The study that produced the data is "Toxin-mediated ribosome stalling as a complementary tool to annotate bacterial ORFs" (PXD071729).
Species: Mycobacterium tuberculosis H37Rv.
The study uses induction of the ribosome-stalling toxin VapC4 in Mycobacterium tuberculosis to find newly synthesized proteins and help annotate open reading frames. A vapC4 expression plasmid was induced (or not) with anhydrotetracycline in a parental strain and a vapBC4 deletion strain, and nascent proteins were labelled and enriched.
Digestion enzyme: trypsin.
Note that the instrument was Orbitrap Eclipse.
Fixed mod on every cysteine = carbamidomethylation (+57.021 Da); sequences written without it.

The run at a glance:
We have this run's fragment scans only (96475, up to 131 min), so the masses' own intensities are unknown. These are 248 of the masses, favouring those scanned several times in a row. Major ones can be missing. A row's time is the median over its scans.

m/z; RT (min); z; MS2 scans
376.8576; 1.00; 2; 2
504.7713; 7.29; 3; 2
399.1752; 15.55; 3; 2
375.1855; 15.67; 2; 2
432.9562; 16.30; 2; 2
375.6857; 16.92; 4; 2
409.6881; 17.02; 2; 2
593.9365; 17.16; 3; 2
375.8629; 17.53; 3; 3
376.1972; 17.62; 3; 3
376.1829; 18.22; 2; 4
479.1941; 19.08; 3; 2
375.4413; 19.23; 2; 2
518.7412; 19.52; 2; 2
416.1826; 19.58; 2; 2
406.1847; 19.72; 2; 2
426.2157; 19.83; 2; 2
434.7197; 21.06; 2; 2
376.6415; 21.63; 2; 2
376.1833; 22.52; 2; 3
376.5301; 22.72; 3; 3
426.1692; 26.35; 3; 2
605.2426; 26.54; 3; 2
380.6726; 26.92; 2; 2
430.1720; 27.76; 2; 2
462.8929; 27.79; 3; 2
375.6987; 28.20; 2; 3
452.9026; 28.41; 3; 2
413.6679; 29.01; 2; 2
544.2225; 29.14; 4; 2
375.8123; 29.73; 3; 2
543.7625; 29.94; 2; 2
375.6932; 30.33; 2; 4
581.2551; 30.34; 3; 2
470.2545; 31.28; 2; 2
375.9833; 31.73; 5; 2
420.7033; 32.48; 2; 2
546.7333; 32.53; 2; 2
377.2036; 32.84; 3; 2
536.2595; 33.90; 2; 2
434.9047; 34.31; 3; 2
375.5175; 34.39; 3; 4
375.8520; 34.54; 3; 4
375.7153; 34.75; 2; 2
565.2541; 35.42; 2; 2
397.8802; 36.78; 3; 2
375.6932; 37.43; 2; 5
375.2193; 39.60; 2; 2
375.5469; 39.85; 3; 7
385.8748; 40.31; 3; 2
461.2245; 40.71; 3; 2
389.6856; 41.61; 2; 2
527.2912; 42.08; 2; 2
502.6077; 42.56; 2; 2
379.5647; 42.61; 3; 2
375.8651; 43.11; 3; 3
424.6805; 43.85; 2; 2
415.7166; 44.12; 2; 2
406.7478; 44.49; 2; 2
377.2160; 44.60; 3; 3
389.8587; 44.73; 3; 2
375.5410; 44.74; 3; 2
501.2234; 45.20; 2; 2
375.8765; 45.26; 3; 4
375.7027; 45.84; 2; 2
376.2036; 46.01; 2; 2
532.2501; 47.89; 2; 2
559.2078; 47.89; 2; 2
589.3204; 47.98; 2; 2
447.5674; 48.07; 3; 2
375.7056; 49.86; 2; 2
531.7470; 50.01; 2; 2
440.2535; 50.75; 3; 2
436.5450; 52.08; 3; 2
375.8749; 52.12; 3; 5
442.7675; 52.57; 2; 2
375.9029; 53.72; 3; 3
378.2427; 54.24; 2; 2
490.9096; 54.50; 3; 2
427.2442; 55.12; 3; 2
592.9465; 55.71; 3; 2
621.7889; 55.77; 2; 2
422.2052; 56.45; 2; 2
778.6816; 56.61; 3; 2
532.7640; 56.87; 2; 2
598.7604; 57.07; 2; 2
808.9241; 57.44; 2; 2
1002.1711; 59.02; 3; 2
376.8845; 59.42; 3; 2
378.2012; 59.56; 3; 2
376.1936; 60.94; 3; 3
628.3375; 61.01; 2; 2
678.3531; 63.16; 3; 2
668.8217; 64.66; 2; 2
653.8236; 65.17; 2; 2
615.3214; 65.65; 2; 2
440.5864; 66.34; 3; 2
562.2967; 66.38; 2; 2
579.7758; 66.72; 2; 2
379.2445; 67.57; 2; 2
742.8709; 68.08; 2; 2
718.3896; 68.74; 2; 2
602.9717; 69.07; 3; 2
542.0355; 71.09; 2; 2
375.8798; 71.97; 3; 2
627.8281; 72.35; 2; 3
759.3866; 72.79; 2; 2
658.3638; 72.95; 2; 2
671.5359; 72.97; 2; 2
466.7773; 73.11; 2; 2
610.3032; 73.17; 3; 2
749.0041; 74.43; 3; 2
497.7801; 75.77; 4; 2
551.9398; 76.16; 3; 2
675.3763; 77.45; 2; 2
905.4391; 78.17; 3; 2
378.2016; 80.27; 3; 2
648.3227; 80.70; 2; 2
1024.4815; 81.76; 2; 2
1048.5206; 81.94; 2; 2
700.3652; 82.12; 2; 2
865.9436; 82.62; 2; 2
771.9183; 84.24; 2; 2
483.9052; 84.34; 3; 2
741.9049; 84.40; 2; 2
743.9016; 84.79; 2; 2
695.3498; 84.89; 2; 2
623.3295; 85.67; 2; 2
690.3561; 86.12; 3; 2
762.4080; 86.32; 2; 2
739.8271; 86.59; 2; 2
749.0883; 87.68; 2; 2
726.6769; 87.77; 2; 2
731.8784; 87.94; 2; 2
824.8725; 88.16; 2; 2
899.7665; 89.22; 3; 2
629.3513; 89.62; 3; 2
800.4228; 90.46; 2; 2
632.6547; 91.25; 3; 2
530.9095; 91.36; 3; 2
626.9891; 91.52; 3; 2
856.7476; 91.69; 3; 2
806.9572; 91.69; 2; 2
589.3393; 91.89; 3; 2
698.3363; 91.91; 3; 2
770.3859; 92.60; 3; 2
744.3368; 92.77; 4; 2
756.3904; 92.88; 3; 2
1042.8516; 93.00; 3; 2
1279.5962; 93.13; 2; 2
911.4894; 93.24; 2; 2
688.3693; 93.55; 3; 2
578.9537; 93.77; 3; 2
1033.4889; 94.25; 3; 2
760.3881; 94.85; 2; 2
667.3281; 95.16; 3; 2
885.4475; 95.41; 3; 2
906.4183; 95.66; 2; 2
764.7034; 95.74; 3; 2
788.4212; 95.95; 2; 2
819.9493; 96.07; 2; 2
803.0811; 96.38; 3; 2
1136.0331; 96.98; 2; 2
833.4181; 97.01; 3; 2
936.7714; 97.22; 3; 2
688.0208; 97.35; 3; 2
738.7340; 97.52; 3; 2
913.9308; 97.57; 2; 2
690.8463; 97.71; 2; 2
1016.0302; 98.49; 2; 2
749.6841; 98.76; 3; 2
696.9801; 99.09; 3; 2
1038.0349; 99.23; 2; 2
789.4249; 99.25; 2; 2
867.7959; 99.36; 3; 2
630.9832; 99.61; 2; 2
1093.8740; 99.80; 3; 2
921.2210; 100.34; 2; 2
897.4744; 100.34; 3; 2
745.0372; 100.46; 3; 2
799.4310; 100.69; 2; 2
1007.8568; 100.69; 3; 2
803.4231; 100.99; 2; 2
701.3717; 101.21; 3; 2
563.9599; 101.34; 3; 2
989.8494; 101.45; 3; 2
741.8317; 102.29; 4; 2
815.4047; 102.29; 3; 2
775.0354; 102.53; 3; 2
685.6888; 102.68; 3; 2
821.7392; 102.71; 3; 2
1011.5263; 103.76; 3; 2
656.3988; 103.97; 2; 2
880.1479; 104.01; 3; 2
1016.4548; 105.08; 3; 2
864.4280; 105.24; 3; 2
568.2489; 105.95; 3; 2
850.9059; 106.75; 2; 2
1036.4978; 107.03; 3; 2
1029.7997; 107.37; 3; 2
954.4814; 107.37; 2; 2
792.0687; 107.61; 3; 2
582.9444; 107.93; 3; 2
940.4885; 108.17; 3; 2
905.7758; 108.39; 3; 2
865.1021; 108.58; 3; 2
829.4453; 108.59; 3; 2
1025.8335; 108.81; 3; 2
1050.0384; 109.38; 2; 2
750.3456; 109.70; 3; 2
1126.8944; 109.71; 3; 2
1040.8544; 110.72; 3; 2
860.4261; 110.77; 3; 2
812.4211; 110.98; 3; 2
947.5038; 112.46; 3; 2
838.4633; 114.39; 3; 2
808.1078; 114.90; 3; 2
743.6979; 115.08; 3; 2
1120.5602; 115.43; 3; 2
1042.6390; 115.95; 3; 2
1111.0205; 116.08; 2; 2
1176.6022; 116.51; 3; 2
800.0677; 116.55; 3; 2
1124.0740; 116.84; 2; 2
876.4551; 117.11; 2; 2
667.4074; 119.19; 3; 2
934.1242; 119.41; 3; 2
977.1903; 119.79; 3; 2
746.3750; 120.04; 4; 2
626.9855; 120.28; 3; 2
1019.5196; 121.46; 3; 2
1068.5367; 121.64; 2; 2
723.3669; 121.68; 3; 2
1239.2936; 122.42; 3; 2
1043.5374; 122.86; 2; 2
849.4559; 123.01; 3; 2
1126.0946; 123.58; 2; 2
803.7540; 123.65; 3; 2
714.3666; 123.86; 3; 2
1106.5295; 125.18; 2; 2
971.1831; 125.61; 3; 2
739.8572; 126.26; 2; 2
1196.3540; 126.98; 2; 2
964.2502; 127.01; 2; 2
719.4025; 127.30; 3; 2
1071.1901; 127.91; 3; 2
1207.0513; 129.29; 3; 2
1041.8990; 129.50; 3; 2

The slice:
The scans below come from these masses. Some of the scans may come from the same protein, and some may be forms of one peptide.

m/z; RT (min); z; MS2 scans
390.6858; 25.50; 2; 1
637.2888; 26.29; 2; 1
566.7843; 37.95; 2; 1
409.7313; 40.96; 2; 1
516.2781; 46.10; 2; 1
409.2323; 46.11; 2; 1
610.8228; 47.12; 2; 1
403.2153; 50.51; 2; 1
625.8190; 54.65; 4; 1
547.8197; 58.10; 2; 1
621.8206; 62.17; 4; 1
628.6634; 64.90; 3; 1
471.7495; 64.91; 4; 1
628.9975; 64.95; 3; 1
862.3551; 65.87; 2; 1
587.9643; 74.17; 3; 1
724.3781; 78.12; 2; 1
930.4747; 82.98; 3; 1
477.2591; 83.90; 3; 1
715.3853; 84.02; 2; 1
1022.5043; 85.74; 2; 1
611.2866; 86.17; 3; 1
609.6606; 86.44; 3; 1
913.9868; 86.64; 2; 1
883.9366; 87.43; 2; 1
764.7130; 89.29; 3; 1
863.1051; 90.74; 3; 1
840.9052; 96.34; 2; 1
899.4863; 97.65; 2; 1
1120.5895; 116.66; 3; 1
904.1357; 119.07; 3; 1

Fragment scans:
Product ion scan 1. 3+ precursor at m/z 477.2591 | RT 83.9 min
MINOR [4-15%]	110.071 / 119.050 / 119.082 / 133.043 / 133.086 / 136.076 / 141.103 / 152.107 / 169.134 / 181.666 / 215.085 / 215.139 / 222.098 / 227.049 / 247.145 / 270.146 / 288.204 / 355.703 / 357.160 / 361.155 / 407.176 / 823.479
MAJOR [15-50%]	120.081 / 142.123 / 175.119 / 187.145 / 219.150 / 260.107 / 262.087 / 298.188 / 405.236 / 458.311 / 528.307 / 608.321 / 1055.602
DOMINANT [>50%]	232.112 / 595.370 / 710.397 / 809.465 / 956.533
Putative peptide: LTCVFVDHGLLR [almost certain]
Interpreted peaks: 595.370 (y5); 956.533 (y8); 232.112 (internal CV-CO); 710.397 (y6); 809.465 (y7); 458.311 (y4); 187.145 (a2); 262.087 (internal TC); 260.107 (internal CV); 1055.602 (y9); 219.150 (internal VF-CO); 175.119 (y1); 298.188 (y5(2+)); 120.081 (immonium F); 405.236 (y7(2+)); 608.321 (y10(2+)); 528.307 (y9(2+)); 133.043 (immonium C(cam)); 355.703 (y6(2+)); 407.176 (internal CVF); 361.155 (internal TCV); 247.145 (internal VF); 215.139 (b2); 110.071 (immonium H); 357.160 (b3-H2O); 288.204 (y2)

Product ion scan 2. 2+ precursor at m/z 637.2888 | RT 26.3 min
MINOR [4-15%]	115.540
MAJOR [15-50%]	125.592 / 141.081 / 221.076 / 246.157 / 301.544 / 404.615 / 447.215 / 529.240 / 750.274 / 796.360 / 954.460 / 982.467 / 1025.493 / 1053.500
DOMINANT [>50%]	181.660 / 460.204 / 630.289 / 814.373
Putative peptide: ARDADTPSPAASD [highly likely]
Interpreted peaks: 814.373 (b8); 460.204 (y5); 630.289 (b6); 529.240 (b5); 221.076 (y2); 796.360 (b8-H2O); 982.467 (b10); 1053.500 (b11); 447.215 (b9-H2O(2+))

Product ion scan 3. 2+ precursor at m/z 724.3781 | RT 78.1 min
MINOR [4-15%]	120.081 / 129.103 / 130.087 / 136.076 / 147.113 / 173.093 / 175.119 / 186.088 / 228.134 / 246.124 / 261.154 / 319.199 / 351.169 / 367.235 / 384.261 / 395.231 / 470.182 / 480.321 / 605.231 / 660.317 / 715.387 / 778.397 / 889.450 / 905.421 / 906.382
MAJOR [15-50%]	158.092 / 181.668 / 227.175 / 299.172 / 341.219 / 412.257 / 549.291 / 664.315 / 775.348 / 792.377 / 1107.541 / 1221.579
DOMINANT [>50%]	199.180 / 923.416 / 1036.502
Putative peptide: LLNALMQDTETAK [almost certain]
Interpreted peaks: 923.416 (y8); 199.180 (a2); 1036.502 (y9); 1221.579 (y11); 299.172 (internal LNA); 792.377 (y7); 341.219 (b3); 1107.541 (y10); 227.175 (b2); 412.257 (b4); 775.348 (y7-NH3); 158.092 (internal NA-CO); 664.315 (y6); 549.291 (y5); 129.103 (y1-H2O); 319.199 (y3); 186.088 (internal NA); 395.231 (b4-NH3); 384.261 (a4); 906.382 (y8-NH3); 228.134 (internal LN); 147.113 (y1); 173.093 (internal TA); 130.087 (y1-NH3)

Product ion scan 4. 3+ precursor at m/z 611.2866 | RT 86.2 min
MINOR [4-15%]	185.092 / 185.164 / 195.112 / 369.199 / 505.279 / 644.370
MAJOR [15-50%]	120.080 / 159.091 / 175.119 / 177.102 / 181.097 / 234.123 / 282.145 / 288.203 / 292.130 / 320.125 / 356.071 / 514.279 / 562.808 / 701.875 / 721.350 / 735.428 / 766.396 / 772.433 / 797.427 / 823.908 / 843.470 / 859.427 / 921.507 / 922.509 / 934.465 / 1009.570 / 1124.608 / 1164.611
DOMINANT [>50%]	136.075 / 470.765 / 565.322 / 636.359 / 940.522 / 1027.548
Putative peptide: GFDAPVM[Oxidation]AFELHDNPR [about even]
Interpreted peaks: 292.130 (a3); 177.102 (a2); 120.080 (immonium F); 320.125 (b3); 721.350 (y12(2+)); 175.119 (y1)
Probably mixed in: YQNFIGGQWVAPVHGR, 3+, precursor 610.31. Ions: 369.199 (y3); 565.322 (y5); 636.359 (y6); 735.428 (y7); 921.507 (y8)

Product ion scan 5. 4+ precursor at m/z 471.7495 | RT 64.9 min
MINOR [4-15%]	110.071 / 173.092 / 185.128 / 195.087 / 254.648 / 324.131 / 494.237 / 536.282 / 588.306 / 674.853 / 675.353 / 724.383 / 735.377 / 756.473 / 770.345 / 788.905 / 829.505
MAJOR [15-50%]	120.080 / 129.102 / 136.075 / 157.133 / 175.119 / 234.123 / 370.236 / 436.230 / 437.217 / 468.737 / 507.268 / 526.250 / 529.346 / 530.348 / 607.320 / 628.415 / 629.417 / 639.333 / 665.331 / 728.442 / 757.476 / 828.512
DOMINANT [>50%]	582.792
Putative peptide: IGHEVAIIDRDSAAFNR [almost certain]
Interpreted peaks: 582.792 (y10(2+)); 526.250 (y9(2+)); 607.320 (b6); 175.119 (y1); 639.333 (y11(2+)); 120.080 (immonium F); 468.737 (y8(2+)); 436.230 (y3); 437.217 (b4); 507.268 (y4); 157.133 (internal AI-CO); 665.331 (y6); 536.282 (b5); 675.353 (y12(2+)+i); 674.853 (y12(2+)); 195.087 (internal GH); 788.905 (y14(2+)); 324.131 (internal GHE); 185.128 (internal AI); 724.383 (y13(2+)); 110.071 (immonium H)

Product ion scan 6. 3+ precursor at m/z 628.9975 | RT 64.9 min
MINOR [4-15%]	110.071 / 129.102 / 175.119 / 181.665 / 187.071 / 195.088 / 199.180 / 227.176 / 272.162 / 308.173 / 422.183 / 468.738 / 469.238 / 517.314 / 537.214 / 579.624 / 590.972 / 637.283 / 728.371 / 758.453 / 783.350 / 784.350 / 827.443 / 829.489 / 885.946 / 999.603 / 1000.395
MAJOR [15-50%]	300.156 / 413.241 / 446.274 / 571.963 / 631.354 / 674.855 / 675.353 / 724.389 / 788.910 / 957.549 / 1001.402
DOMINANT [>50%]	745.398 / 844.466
Putative peptide: IGHEVAIIDRDSAAFNR via the M+1 peak [highly likely]
Interpreted peaks: 788.910 (y14(2+)); 724.389 (y13(2+)); 571.963 (y15(3+)); 675.353 (y12(2+)+i); 674.855 (y12(2+)); 110.071 (immonium H); 175.119 (y1); 590.972 (y16(3+)); 469.238 (y8(2+)+i); 308.173 (b3); 468.738 (y8(2+)); 885.946 (y16(2+))

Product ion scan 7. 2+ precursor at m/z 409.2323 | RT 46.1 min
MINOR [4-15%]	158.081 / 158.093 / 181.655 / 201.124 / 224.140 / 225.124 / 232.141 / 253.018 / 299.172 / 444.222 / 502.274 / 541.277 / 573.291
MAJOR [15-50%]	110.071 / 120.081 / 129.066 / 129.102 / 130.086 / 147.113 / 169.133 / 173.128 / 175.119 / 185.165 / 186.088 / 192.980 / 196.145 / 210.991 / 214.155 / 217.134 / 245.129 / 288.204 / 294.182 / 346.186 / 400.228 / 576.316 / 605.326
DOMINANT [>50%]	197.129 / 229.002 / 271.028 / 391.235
Putative peptide: QIGQPFK [almost certain]
Interpreted peaks: 391.235 (y3); 147.113 (y1); 129.102 (y1-H2O); 294.182 (y2); 120.081 (immonium F); 576.316 (y5); 130.086 (y1-NH3); 214.155 (a2); 400.228 (precursor-H2O(2+)); 299.172 (b3); 225.124 (b2-NH3); 224.140 (b2-H2O)

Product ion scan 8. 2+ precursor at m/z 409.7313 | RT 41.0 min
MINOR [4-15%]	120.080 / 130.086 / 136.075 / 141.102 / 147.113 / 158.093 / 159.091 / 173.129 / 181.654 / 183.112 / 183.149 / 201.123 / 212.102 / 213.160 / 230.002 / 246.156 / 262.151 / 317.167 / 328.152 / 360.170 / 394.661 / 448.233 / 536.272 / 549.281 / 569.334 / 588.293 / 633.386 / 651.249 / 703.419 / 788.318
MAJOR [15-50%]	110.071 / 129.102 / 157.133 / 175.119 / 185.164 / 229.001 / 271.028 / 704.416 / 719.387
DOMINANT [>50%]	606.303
Putative peptide: VLGTAMAR [almost certain]
Interpreted peaks: 606.303 (y6); 185.164 (a2); 175.119 (y1); 719.387 (y7); 588.293 (y6-H2O); 448.233 (y4); 158.093 (y1-NH3); 549.281 (y5); 360.170 (y3-NH3); 213.160 (b2); 246.156 (y2)

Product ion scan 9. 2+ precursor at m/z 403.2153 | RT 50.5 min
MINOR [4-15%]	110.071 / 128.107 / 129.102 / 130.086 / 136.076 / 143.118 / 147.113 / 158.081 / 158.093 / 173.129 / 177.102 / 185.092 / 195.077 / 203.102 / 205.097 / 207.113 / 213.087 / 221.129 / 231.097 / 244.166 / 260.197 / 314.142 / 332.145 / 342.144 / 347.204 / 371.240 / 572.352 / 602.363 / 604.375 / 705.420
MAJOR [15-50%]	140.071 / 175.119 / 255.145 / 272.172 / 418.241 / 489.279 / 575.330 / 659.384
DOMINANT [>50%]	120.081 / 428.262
Putative peptide: ETFGVPR [almost certain]
Interpreted peaks: 120.081 (immonium F); 428.262 (y4); 272.172 (y2); 575.330 (y5); 175.119 (y1); 255.145 (y2-NH3); 371.240 (y3); 203.102 (a2); 213.087 (b2-H2O); 158.093 (y1-NH3); 231.097 (b2)
Probably mixed in: FGLAATAR, 2+, precursor 403.73. Ions: 205.097 (b2); 347.204 (y3); 418.241 (y4); 489.279 (y5); 602.363 (y6); 659.384 (y7)

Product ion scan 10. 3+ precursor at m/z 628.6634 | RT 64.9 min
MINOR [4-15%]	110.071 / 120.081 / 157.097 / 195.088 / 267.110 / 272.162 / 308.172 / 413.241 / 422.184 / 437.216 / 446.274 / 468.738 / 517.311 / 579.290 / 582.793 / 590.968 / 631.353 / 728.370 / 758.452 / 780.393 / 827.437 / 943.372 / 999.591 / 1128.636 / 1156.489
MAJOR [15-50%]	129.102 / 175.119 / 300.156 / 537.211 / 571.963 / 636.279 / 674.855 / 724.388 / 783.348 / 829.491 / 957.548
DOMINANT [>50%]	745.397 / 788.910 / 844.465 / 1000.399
Same neutral mass as scan 5, at another charge and at about the same time. Recurring here: that scan's b4, y1, y8(2+), y10(2+), y12(2+), y13(2+) and y14(2+).
Putative peptide: IGHEVAIIDRDSAAFNR [highly likely]
Interpreted peaks: 788.910 (y14(2+)); 724.388 (y13(2+)); 571.963 (y15(3+)); 674.855 (y12(2+)); 175.119 (y1); 590.968 (y16(3+)); 110.071 (immonium H); 468.738 (y8(2+)); 308.172 (b3); 780.393 (y14-NH3(2+)); 120.081 (immonium F); 437.216 (b4); 582.793 (y10(2+))
Probably mixed in: ADILVNNAGITR, 2+, precursor 628.85. Ions: 300.156 (b3); 413.241 (b4); 446.274 (y4); 517.311 (y5); 631.353 (y6); 745.397 (y7); 844.465 (y8); 957.548 (y9)

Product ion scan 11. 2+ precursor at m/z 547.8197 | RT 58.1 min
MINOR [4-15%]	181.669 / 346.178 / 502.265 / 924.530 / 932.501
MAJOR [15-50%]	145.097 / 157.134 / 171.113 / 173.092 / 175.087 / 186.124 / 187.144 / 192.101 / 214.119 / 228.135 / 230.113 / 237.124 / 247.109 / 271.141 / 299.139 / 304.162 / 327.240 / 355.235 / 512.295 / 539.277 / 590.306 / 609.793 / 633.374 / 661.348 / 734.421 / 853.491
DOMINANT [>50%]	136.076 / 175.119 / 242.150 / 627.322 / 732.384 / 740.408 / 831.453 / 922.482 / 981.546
Putative peptide: IGALIDTVHR [almost certain]
Interpreted peaks: 627.322 (y5); 740.408 (y6); 242.150 (b3); 175.119 (y1); 981.546 (y9); 512.295 (y4); 853.491 (y7); 171.113 (b2); 327.240 (a4); 355.235 (b4); 924.530 (y8)
Probably mixed in: TAGMTPYVVR, 2+, precursor 547.79. Ions: 173.092 (b2); 230.113 (b3); 633.374 (y5); 734.421 (y6); 922.482 (y8)

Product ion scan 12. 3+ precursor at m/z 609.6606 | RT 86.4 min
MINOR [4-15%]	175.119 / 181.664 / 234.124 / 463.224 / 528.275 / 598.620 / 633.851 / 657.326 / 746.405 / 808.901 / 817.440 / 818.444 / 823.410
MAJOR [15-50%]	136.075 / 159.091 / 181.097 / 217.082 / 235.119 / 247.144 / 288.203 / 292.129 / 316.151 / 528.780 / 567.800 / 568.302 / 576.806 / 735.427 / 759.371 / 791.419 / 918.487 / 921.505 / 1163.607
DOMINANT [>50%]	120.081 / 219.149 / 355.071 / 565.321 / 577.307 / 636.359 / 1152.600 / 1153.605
Putative peptide: VFSEVIPHTASIEEIR [almost certain]
Interpreted peaks: 120.081 (immonium F); 219.149 (a2); 1152.600 (y10); 316.151 (internal SEV); 576.806 (y10(2+)); 568.302 (y10-H2O(2+)+i); 918.487 (y8); 567.800 (y10-H2O(2+)); 247.144 (b2); 528.780 (y9(2+)+i); 288.203 (y2); 818.444 (y7+i); 817.440 (y7); 528.275 (y9(2+)); 175.119 (y1); 746.405 (y6)
Probably mixed in: YQNFIGGQWVAPVHGR, 3+, precursor 610.31. Ions: 292.129 (b2); 565.321 (y5); 636.359 (y6); 735.427 (y7); 921.505 (y8); 1163.607 (y11)

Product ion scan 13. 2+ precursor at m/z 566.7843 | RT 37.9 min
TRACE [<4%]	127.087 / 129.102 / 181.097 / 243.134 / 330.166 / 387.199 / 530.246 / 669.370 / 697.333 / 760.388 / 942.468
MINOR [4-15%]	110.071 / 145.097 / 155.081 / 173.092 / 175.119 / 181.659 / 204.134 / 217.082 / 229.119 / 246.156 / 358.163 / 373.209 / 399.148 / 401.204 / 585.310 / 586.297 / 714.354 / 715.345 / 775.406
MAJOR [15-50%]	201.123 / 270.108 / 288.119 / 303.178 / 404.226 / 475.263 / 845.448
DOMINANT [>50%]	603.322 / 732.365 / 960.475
Putative peptide: ATDLEQATGAR [almost certain]
Interpreted peaks: 732.365 (y7); 603.322 (y6); 960.475 (y9); 475.263 (y5); 288.119 (b3); 270.108 (b3-H2O); 845.448 (y8); 404.226 (y4); 201.123 (internal DL-CO); 303.178 (y3); 145.097 (a2); 175.119 (y1); 155.081 (b2-H2O); 586.297 (y6-NH3); 714.354 (y7-H2O); 246.156 (y2); 173.092 (b2); 373.209 (a4); 358.163 (internal DLE); 229.119 (internal DL); 401.204 (b4); 217.082 (internal TD); 585.310 (y6-H2O); 243.134 (internal LE); 942.468 (y9-H2O); 530.246 (b5); 330.166 (internal TDL); 387.199 (y4-NH3)

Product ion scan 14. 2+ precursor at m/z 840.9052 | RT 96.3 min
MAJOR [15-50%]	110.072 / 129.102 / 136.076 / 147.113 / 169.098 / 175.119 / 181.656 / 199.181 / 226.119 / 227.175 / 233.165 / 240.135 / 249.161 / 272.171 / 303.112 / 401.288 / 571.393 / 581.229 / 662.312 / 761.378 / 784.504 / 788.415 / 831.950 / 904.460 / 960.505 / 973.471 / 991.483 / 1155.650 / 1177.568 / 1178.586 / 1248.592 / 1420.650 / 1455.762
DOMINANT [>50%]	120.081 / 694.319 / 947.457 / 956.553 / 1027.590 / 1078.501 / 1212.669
Putative peptide: FIGDAVMWVSSSPER [almost certain]
Interpreted peaks: 1078.501 (y9); 947.457 (y8); 120.081 (immonium F); 233.165 (a2); 761.378 (y7); 1420.650 (y13); 662.312 (y6); 1177.568 (y10); 175.119 (y1); 1248.592 (y11)
Probably mixed in: LLDQGQAGDNVGLLLR, 2+, precursor 841.47. Ions: 227.175 (b2); 401.288 (y3); 571.393 (y5); 784.504 (y7); 956.553 (y9); 1027.590 (y10); 1155.650 (y11); 1212.669 (y12); 1455.762 (y14)

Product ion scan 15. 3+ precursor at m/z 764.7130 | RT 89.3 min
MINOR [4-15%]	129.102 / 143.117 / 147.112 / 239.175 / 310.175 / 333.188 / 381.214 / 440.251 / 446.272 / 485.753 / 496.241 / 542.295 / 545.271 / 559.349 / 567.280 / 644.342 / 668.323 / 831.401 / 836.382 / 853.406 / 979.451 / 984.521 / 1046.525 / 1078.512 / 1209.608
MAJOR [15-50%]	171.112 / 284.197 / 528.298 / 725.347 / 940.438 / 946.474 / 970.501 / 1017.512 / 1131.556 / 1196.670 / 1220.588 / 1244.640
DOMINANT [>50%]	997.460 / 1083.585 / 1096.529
Putative peptide: AGIQGADAFAAVSSGDNSNIISAR [highly likely]
Interpreted peaks: 1220.588 (y12); 1046.525 (y10); 333.188 (y3); 446.272 (y4); 567.280 (y11(2+)); 831.401 (b9)
Probably mixed in: VKGPDFPTAGLIVGSQGTADAYK, 3+, precursor 764.73. Ions: 147.112 (y1); 310.175 (y2); 381.214 (y3); 496.241 (y4); 644.342 (b6); 668.323 (y6); 725.347 (y7); 853.406 (y8); 940.438 (y9); 970.501 (b10); 997.460 (y10); 1083.585 (b11); 1096.529 (y11); 1196.670 (b12); 1209.608 (y12)

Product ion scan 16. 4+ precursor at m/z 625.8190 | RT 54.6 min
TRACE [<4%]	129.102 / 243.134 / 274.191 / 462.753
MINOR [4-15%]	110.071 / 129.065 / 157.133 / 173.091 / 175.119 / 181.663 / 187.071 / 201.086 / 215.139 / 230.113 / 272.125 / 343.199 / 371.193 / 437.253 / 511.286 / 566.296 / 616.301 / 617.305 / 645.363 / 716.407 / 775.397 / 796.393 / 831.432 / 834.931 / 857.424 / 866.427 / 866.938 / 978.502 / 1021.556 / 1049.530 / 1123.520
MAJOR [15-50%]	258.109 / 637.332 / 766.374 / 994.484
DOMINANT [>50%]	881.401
Putative peptide: LAGVQYHPEVM[Oxidation]HTPHGQQVLSR [highly likely]
Interpreted peaks: 1021.556 (y9); 175.119 (y1); 157.133 (a2); 866.427 (y15(2+)); 857.424 (b15(2+)); 796.393 (y21(3+)); 110.071 (immonium H); 511.286 (y9(2+)); 462.753 (y8(2+))
Probably mixed in: AGEIDEAEYVR, 2+, precursor 626.30. Ions: 129.065 (b2); 258.109 (b3); 371.193 (b4); 437.253 (y3); 566.296 (y4); 637.332 (y5); 766.374 (y6); 881.401 (y7); 994.484 (y8); 1123.520 (y9)

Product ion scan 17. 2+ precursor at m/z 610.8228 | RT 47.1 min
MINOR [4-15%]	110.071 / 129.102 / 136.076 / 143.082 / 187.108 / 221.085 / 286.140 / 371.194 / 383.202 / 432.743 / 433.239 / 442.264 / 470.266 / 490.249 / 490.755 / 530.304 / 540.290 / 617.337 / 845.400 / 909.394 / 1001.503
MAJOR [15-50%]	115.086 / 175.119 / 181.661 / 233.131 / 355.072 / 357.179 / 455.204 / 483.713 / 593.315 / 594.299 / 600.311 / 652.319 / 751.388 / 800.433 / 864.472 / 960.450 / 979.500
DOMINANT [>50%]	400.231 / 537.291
Putative peptide: AAVDLVDHPGAR [almost certain]
Interpreted peaks: 537.291 (y5); 400.231 (y4); 979.500 (y9); 652.319 (y6); 751.388 (y7); 175.119 (y1); 357.179 (b4); 864.472 (y8); 115.086 (a2); 470.266 (b5); 143.082 (b2); 432.743 (y8(2+)); 490.755 (y9(2+)+i); 383.202 (y4-NH3); 286.140 (internal AVD); 490.249 (y9(2+)); 110.071 (immonium H)

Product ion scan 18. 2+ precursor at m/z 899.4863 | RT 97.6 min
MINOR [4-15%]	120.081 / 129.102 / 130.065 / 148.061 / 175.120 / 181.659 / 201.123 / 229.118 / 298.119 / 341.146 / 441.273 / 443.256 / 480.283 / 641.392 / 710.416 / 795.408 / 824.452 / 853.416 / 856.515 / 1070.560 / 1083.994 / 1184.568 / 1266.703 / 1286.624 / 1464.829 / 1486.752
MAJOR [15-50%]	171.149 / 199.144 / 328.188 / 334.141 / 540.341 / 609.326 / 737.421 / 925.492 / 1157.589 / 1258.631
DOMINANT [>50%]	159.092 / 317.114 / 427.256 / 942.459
Putative peptide: VVLDITSKPPATIEWE [almost certain]
Interpreted peaks: 942.459 (y8); 159.092 (immonium W); 427.256 (b4); 199.144 (b2); 171.149 (a2); 334.141 (y2); 609.326 (internal PPATIE); 1157.589 (y10); 1258.631 (y11); 328.188 (internal VLD); 540.341 (b5); 148.061 (y1); 1464.829 (b14); 480.283 (internal PPATI); 441.273 (internal VLDI); 1070.560 (y9); 856.515 (b8); 710.416 (b7-H2O); 1486.752 (y13); 229.118 (internal LD); 641.392 (b6); 201.123 (internal LD-CO)

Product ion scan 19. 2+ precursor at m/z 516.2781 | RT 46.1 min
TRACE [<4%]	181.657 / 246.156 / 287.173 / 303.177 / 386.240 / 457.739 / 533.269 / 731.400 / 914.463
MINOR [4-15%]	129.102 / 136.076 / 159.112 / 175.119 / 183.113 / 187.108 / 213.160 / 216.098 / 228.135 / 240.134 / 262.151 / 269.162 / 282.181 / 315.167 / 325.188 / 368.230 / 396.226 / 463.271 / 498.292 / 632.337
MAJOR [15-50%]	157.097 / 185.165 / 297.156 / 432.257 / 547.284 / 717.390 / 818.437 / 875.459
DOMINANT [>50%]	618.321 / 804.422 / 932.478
Putative peptide: VGASVADGLSR [almost certain]
Interpreted peaks: 618.321 (y6); 932.478 (y10); 804.422 (y8); 432.257 (y4); 717.390 (y7); 157.097 (b2); 547.284 (y5); 875.459 (y9); 297.156 (b4-H2O); 228.135 (b3); 129.102 (a2); 175.119 (y1); 159.112 (internal SV-CO); 315.167 (b4); 216.098 (internal GAS); 396.226 (b5-H2O); 262.151 (y2); 187.108 (internal SV); 287.173 (a4); 914.463 (y10-H2O); 457.739 (y10-H2O(2+))

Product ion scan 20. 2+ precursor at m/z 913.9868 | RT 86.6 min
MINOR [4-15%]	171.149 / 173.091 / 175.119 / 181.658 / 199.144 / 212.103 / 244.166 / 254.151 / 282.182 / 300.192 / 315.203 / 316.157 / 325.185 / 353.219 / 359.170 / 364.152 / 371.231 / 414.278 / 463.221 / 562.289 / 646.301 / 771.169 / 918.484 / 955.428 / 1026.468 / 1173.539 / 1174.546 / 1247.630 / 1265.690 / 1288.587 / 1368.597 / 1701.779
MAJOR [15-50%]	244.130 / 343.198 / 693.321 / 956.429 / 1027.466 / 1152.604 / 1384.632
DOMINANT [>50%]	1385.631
Same neutral mass as scan 12, in a different charge state and at about the same time. Recurring here: scan 12's y1, y8 and y10.
Putative peptide: VFSEVIPHTASIEEIR [highly likely]
Interpreted peaks: 1152.604 (y10); 175.119 (y1); 562.289 (b5); 463.221 (b4); 918.484 (y8); 1265.690 (y11)

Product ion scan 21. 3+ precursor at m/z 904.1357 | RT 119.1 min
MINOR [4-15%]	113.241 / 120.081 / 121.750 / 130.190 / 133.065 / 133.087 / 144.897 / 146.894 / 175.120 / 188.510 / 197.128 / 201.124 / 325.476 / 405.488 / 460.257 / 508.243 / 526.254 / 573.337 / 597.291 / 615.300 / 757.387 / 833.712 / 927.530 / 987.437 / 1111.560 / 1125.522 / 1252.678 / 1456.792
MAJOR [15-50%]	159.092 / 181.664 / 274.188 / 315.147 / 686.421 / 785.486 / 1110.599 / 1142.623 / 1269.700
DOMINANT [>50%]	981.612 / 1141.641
Putative peptide: EELTAAGLDNQIWQCPVVLLADVR [highly likely]
Interpreted peaks: 981.612 (y9); 1141.641 (y10); 274.188 (y2); 686.421 (y6); 1269.700 (y11); 159.092 (immonium W); 785.486 (y7); 315.147 (internal WQ); 573.337 (y5); 526.254 (b5-H2O); 460.257 (y4); 597.291 (b6-H2O); 1252.678 (y11-NH3); 175.120 (y1); 615.300 (b6); 197.128 (internal PV)

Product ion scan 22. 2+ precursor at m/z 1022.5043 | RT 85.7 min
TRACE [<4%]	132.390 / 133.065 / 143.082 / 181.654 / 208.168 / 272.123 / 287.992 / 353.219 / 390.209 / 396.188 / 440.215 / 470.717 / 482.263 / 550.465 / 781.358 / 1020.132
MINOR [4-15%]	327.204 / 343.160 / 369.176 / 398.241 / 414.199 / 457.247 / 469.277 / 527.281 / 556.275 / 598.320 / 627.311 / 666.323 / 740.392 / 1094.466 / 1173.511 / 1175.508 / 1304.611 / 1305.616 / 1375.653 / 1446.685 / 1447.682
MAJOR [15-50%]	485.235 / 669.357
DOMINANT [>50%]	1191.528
Putative peptide: AAEAAAIAALPPSEDFESGAR [almost certain]
Interpreted peaks: 1191.528 (y11); 485.235 (b6); 669.357 (b8); 740.392 (b9); 666.323 (y6); 1305.616 (y12+i); 1304.611 (y12); 598.320 (b7); 1375.653 (y13); 1447.682 (y14+i); 414.199 (b5); 1446.685 (y14); 1173.511 (y11-H2O); 327.204 (internal AAAI); 1094.466 (y10); 343.160 (b4); 272.123 (b3); 390.209 (y4); 396.188 (b5-H2O); 353.219 (internal AALP); 143.082 (b2)

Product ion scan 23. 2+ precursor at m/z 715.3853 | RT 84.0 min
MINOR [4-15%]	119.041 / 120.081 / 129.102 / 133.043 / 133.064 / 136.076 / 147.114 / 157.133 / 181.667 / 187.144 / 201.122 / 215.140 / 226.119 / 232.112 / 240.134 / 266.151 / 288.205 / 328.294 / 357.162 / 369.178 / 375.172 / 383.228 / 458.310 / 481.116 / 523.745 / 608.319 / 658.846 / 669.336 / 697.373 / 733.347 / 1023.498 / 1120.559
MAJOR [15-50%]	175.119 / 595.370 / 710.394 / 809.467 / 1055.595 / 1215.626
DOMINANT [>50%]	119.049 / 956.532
Same neutral mass as scan 1, at another charge and at about the same time. Shared peaks include scan 1's y2, y4, y5, y6, y7, y8, y9 and y10(2+).
Putative peptide: LTCVFVDHGLLR [almost certain]
Interpreted peaks: 956.532 (y8); 595.370 (y5); 809.467 (y7); 175.119 (y1); 710.394 (y6); 1055.595 (y9); 1215.626 (y10); 458.310 (y4); 357.162 (b3-H2O); 215.140 (b2); 187.144 (a2); 120.081 (immonium F); 608.319 (y10(2+)); 658.846 (y11(2+)); 375.172 (b3); 133.043 (immonium C(cam)); 288.205 (y2)

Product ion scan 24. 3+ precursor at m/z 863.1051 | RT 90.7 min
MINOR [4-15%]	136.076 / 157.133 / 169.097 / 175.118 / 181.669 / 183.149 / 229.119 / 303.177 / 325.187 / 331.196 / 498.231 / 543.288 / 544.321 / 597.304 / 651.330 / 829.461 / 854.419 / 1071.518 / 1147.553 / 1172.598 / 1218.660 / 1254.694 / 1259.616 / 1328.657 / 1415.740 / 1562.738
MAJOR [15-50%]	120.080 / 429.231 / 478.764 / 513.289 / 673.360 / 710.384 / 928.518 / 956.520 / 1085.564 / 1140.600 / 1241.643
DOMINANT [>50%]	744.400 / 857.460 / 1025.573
Putative peptide: REPDVLFVESSSTDPAIAEQIQR [almost certain]
Interpreted peaks: 1025.573 (y9); 857.460 (b7); 744.400 (y6); 710.384 (b6); 956.520 (b8); 513.289 (y9(2+)); 1085.564 (b9); 1140.600 (y10); 673.360 (y5); 928.518 (y8); 478.764 (b8(2+)); 120.080 (immonium F); 429.231 (b7(2+)); 1241.643 (y11); 597.304 (b5); 175.118 (y1); 544.321 (y4); 1328.657 (y12); 303.177 (y2); 169.097 (internal PA); 829.461 (a7); 498.231 (b4); 229.119 (internal VE); 1172.598 (b10); 1415.740 (y13); 1259.616 (b11); 543.288 (b9(2+)); 1562.738 (b14)

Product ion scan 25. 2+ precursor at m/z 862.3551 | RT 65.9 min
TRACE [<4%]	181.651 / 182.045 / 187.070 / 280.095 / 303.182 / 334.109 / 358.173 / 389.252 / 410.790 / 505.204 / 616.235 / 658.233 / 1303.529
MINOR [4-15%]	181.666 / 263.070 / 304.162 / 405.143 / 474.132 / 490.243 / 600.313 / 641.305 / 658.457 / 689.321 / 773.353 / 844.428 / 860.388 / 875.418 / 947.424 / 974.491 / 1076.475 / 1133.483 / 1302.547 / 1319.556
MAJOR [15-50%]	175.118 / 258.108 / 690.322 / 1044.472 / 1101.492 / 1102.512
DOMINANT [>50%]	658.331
Putative peptide: no peptide assigned

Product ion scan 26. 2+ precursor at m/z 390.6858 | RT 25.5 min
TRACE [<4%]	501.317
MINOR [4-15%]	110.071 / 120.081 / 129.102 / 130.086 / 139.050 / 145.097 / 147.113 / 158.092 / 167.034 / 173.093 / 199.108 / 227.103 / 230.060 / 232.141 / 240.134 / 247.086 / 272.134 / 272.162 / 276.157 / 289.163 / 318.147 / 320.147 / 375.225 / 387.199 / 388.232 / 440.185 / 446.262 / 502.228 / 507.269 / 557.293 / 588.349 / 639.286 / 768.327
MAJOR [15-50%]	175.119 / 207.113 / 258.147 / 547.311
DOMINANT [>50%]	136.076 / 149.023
Putative peptide: DSAAFNR [highly likely]
Interpreted peaks: 175.119 (y1); 289.163 (y2); 120.081 (immonium F); 507.269 (y4); 272.134 (y2-NH3); 158.092 (y1-NH3)

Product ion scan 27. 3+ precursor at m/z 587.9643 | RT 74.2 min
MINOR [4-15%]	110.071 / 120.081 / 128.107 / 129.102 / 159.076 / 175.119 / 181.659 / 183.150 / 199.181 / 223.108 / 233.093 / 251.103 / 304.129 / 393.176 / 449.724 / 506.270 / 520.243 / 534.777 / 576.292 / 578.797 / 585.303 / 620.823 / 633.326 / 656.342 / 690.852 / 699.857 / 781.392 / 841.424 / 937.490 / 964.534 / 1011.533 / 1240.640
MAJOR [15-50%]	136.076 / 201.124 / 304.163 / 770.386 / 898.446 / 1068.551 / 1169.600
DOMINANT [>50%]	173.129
Putative peptide: TVYSAATGLGAHLTDER [almost certain]
Interpreted peaks: 173.129 (a2); 304.163 (y2); 898.446 (y8); 136.076 (immonium Y); 1068.551 (y10); 201.124 (b2); 770.386 (y6); 1169.600 (y11); 781.392 (y15(2+)); 699.857 (y14(2+)); 585.303 (y11(2+)); 175.119 (y1); 633.326 (y5); 233.093 (internal YS-H2O); 534.777 (y10(2+)); 620.823 (y12(2+)); 656.342 (y13(2+)); 841.424 (y7); 1011.533 (y9); 223.108 (internal YS-CO); 520.243 (y4); 251.103 (internal YS); 1240.640 (y12); 449.724 (y8(2+)); 576.292 (y11-H2O(2+)); 690.852 (y14-H2O(2+)); 110.071 (immonium H); 159.076 (internal SA); 506.270 (y9(2+))

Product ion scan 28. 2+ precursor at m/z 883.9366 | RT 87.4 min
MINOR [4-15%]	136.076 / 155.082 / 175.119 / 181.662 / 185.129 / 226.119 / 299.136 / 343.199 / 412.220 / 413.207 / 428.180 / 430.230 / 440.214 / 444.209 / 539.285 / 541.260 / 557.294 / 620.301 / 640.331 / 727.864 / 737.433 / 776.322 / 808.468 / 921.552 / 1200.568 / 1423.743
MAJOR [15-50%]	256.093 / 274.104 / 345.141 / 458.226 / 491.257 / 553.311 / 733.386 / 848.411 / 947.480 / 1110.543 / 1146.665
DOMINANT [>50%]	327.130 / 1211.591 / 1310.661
Putative peptide: DSAAFNRLSPQFAGER via the M+1 peak [about even]
Interpreted peaks: 327.130 (b4-H2O); 345.141 (b4); 256.093 (b3-H2O); 274.104 (b3); 175.119 (y1)

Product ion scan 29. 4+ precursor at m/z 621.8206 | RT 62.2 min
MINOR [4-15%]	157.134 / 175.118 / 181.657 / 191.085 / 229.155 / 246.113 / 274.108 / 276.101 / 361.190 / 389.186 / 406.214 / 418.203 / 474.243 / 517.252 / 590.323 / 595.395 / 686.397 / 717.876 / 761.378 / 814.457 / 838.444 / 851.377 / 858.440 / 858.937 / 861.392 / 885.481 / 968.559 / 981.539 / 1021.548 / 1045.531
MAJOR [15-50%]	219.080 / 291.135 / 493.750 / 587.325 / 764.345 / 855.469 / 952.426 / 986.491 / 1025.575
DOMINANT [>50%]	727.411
Against scan 16, this peptide measures about 15.99 Da lighter. Recurring here: scan 16's y1 and y9. Moved by the same mass, divided by the ion's charge: that scan's y15(2+) to 858.440.
Putative peptide: LAGVQYHPEVMHTPHGQQVLSR [about even]
Interpreted peaks: 858.937 (y15(2+)+i); 1021.548 (y9); 858.440 (y15(2+)); 175.118 (y1); 157.134 (a2)
Probably mixed in: M[Oxidation]AGLQPLVEGGR, 2+, precursor 622.33. Ions: 219.080 (b2); 276.101 (b3); 389.186 (b4); 418.203 (y4); 727.411 (y7); 855.469 (y8); 968.559 (y9); 1025.575 (y10)

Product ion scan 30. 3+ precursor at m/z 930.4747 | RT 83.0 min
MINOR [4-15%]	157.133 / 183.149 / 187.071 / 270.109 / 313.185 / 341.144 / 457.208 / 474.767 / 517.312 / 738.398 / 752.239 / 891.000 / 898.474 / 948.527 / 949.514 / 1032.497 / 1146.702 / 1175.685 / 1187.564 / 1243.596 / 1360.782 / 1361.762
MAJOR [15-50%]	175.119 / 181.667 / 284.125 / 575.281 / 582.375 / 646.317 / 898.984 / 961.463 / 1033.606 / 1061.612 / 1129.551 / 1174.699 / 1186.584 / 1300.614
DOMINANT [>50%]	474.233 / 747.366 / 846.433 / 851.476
Putative peptide: LAQLRPGDPILGEEGGGPADVTATPSDR [almost certain]
Interpreted peaks: 851.476 (b8); 474.233 (y4); 747.366 (y7); 846.433 (y8); 1129.551 (y11); 1061.612 (b10); 582.375 (b5); 961.463 (y9); 1300.614 (y14); 646.317 (y6); 575.281 (y5); 175.119 (y1); 284.125 (internal PAD); 1174.699 (b11); 1186.584 (y12); 948.527 (b9); 457.208 (y4-NH3); 1243.596 (y13); 1032.497 (y10); 313.185 (b3); 1146.702 (a11); 474.767 (b9(2+)); 187.071 (internal GE); 341.144 (internal GPAD); 270.109 (internal PGD); 157.133 (a2)

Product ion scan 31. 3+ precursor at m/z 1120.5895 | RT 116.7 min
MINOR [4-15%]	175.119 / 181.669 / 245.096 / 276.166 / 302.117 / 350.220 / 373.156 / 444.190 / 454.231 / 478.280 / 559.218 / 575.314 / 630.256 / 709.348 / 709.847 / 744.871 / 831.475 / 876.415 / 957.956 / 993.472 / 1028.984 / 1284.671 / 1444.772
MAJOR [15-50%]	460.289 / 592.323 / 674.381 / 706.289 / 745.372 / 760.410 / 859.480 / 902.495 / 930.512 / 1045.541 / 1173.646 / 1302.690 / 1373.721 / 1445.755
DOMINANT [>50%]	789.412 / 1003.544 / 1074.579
Putative peptide: unknown
A peptide near this m/z would explain some peaks: VLHQNPAVADPM[Oxidation]GAAFDYAAEVATIDVDALTR, 3+, precursor 1119.89. Ions: 175.119 (y1); 276.166 (y2); 350.220 (b3); 460.289 (y4); 478.280 (b4); 575.314 (y5); 592.323 (b5); 674.381 (y6); 760.410 (b7); 789.412 (y7); 859.480 (b8); 902.495 (y8); 930.512 (b9); 1003.544 (y9); 1045.541 (b10); 1074.579 (y10); 1173.646 (y11); 1302.690 (y12); 1373.721 (y13); 1444.772 (y14)

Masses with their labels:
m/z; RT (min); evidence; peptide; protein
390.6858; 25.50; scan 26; DSAAFNR; ceoB
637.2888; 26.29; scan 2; ARDADTPSPAASD; Rv2212
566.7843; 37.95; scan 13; ATDLEQATGAR; ceoB
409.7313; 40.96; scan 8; VLGTAMAR; Rv2212
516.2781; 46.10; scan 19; VGASVADGLSR; ceoB
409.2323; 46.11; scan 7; QIGQPFK; Rv2959c
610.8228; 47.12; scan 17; AAVDLVDHPGAR; Rv2212
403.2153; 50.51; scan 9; ETFGVPR; ceoB
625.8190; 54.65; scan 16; LAGVQYHPEVM[Oxidation]HTPHGQQVLSR; guaA
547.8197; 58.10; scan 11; IGALIDTVHR; Rv2212
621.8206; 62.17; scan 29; LAGVQYHPEVMHTPHGQQVLSR (uncertain); guaA, if the peptide is right
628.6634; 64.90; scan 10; IGHEVAIIDRDSAAFNR; ceoB
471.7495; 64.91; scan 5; IGHEVAIIDRDSAAFNR; ceoB
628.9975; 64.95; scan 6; IGHEVAIIDRDSAAFNR via the M+1 peak; ceoB
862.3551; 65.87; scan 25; unknown; -
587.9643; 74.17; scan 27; TVYSAATGLGAHLTDER; suhB
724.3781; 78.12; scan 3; LLNALMQDTETAK; ceoB
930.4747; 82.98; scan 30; LAQLRPGDPILGEEGGGPADVTATPSDR; suhB
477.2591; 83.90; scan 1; LTCVFVDHGLLR; guaA
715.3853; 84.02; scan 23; LTCVFVDHGLLR; guaA
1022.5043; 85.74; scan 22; AAEAAAIAALPPSEDFESGAR; ceoB
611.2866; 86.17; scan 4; GFDAPVM[Oxidation]AFELHDNPR (uncertain); Rv2212, if the peptide is right
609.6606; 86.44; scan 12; VFSEVIPHTASIEEIR; guaA
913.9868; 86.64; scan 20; VFSEVIPHTASIEEIR; guaA
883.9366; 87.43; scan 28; DSAAFNRLSPQFAGER via the M+1 peak (uncertain); ceoB, if the peptide is right
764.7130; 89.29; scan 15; AGIQGADAFAAVSSGDNSNIISAR; ceoB
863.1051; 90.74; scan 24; REPDVLFVESSSTDPAIAEQIQR; Rv2959c
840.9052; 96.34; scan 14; FIGDAVMWVSSSPER; Rv2212
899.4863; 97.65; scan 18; VVLDITSKPPATIEWE; guaA
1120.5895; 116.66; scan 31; unknown; -
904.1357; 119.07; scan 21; EELTAAGLDNQIWQCPVVLLADVR; guaA

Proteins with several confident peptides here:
- Scans 1, 12, 16, 18, 20, 21 and 23: 5 peptides of GMP synthase [glutamine-hydrolyzing] (guaA, P9WMS7). These scans cover residues 39-54, 173-194, 253-264, 432-455 and 510-525 of its 525 residues. Scan 29 may belong here too.
- Scans 2, 8, 11, 14 and 17: 5 peptides of Uncharacterized protein Rv2212 (Rv2212, P9WMU7). These scans cover residues 127-134, 175-184, 254-268, 272-283 and 366-378 of its 378 residues. Scan 4 may belong here too.
- Scans 3, 5, 6, 9, 10, 13, 15, 19, 22 and 26: 8 peptides of Trk system potassium uptake protein TrkA (ceoB, I6XF25). These scans cover residues 11-38, 61-84, 88-94, 126-138, 162-172 and 206-226 of its 227 residues. Scan 28 may belong here too.
- Scans 7 and 24: 2 peptides of Rhamnosyl O-methyltransferase (Rv2959c, P9WIM5). These scans cover residues 103-109 and 126-148 of its 245 residues.
- Scans 27 and 30: 2 peptides of Inositol-1-monophosphatase SuhB (suhB, P9WKI9). These scans cover residues 71-98 and 143-159 of its 290 residues.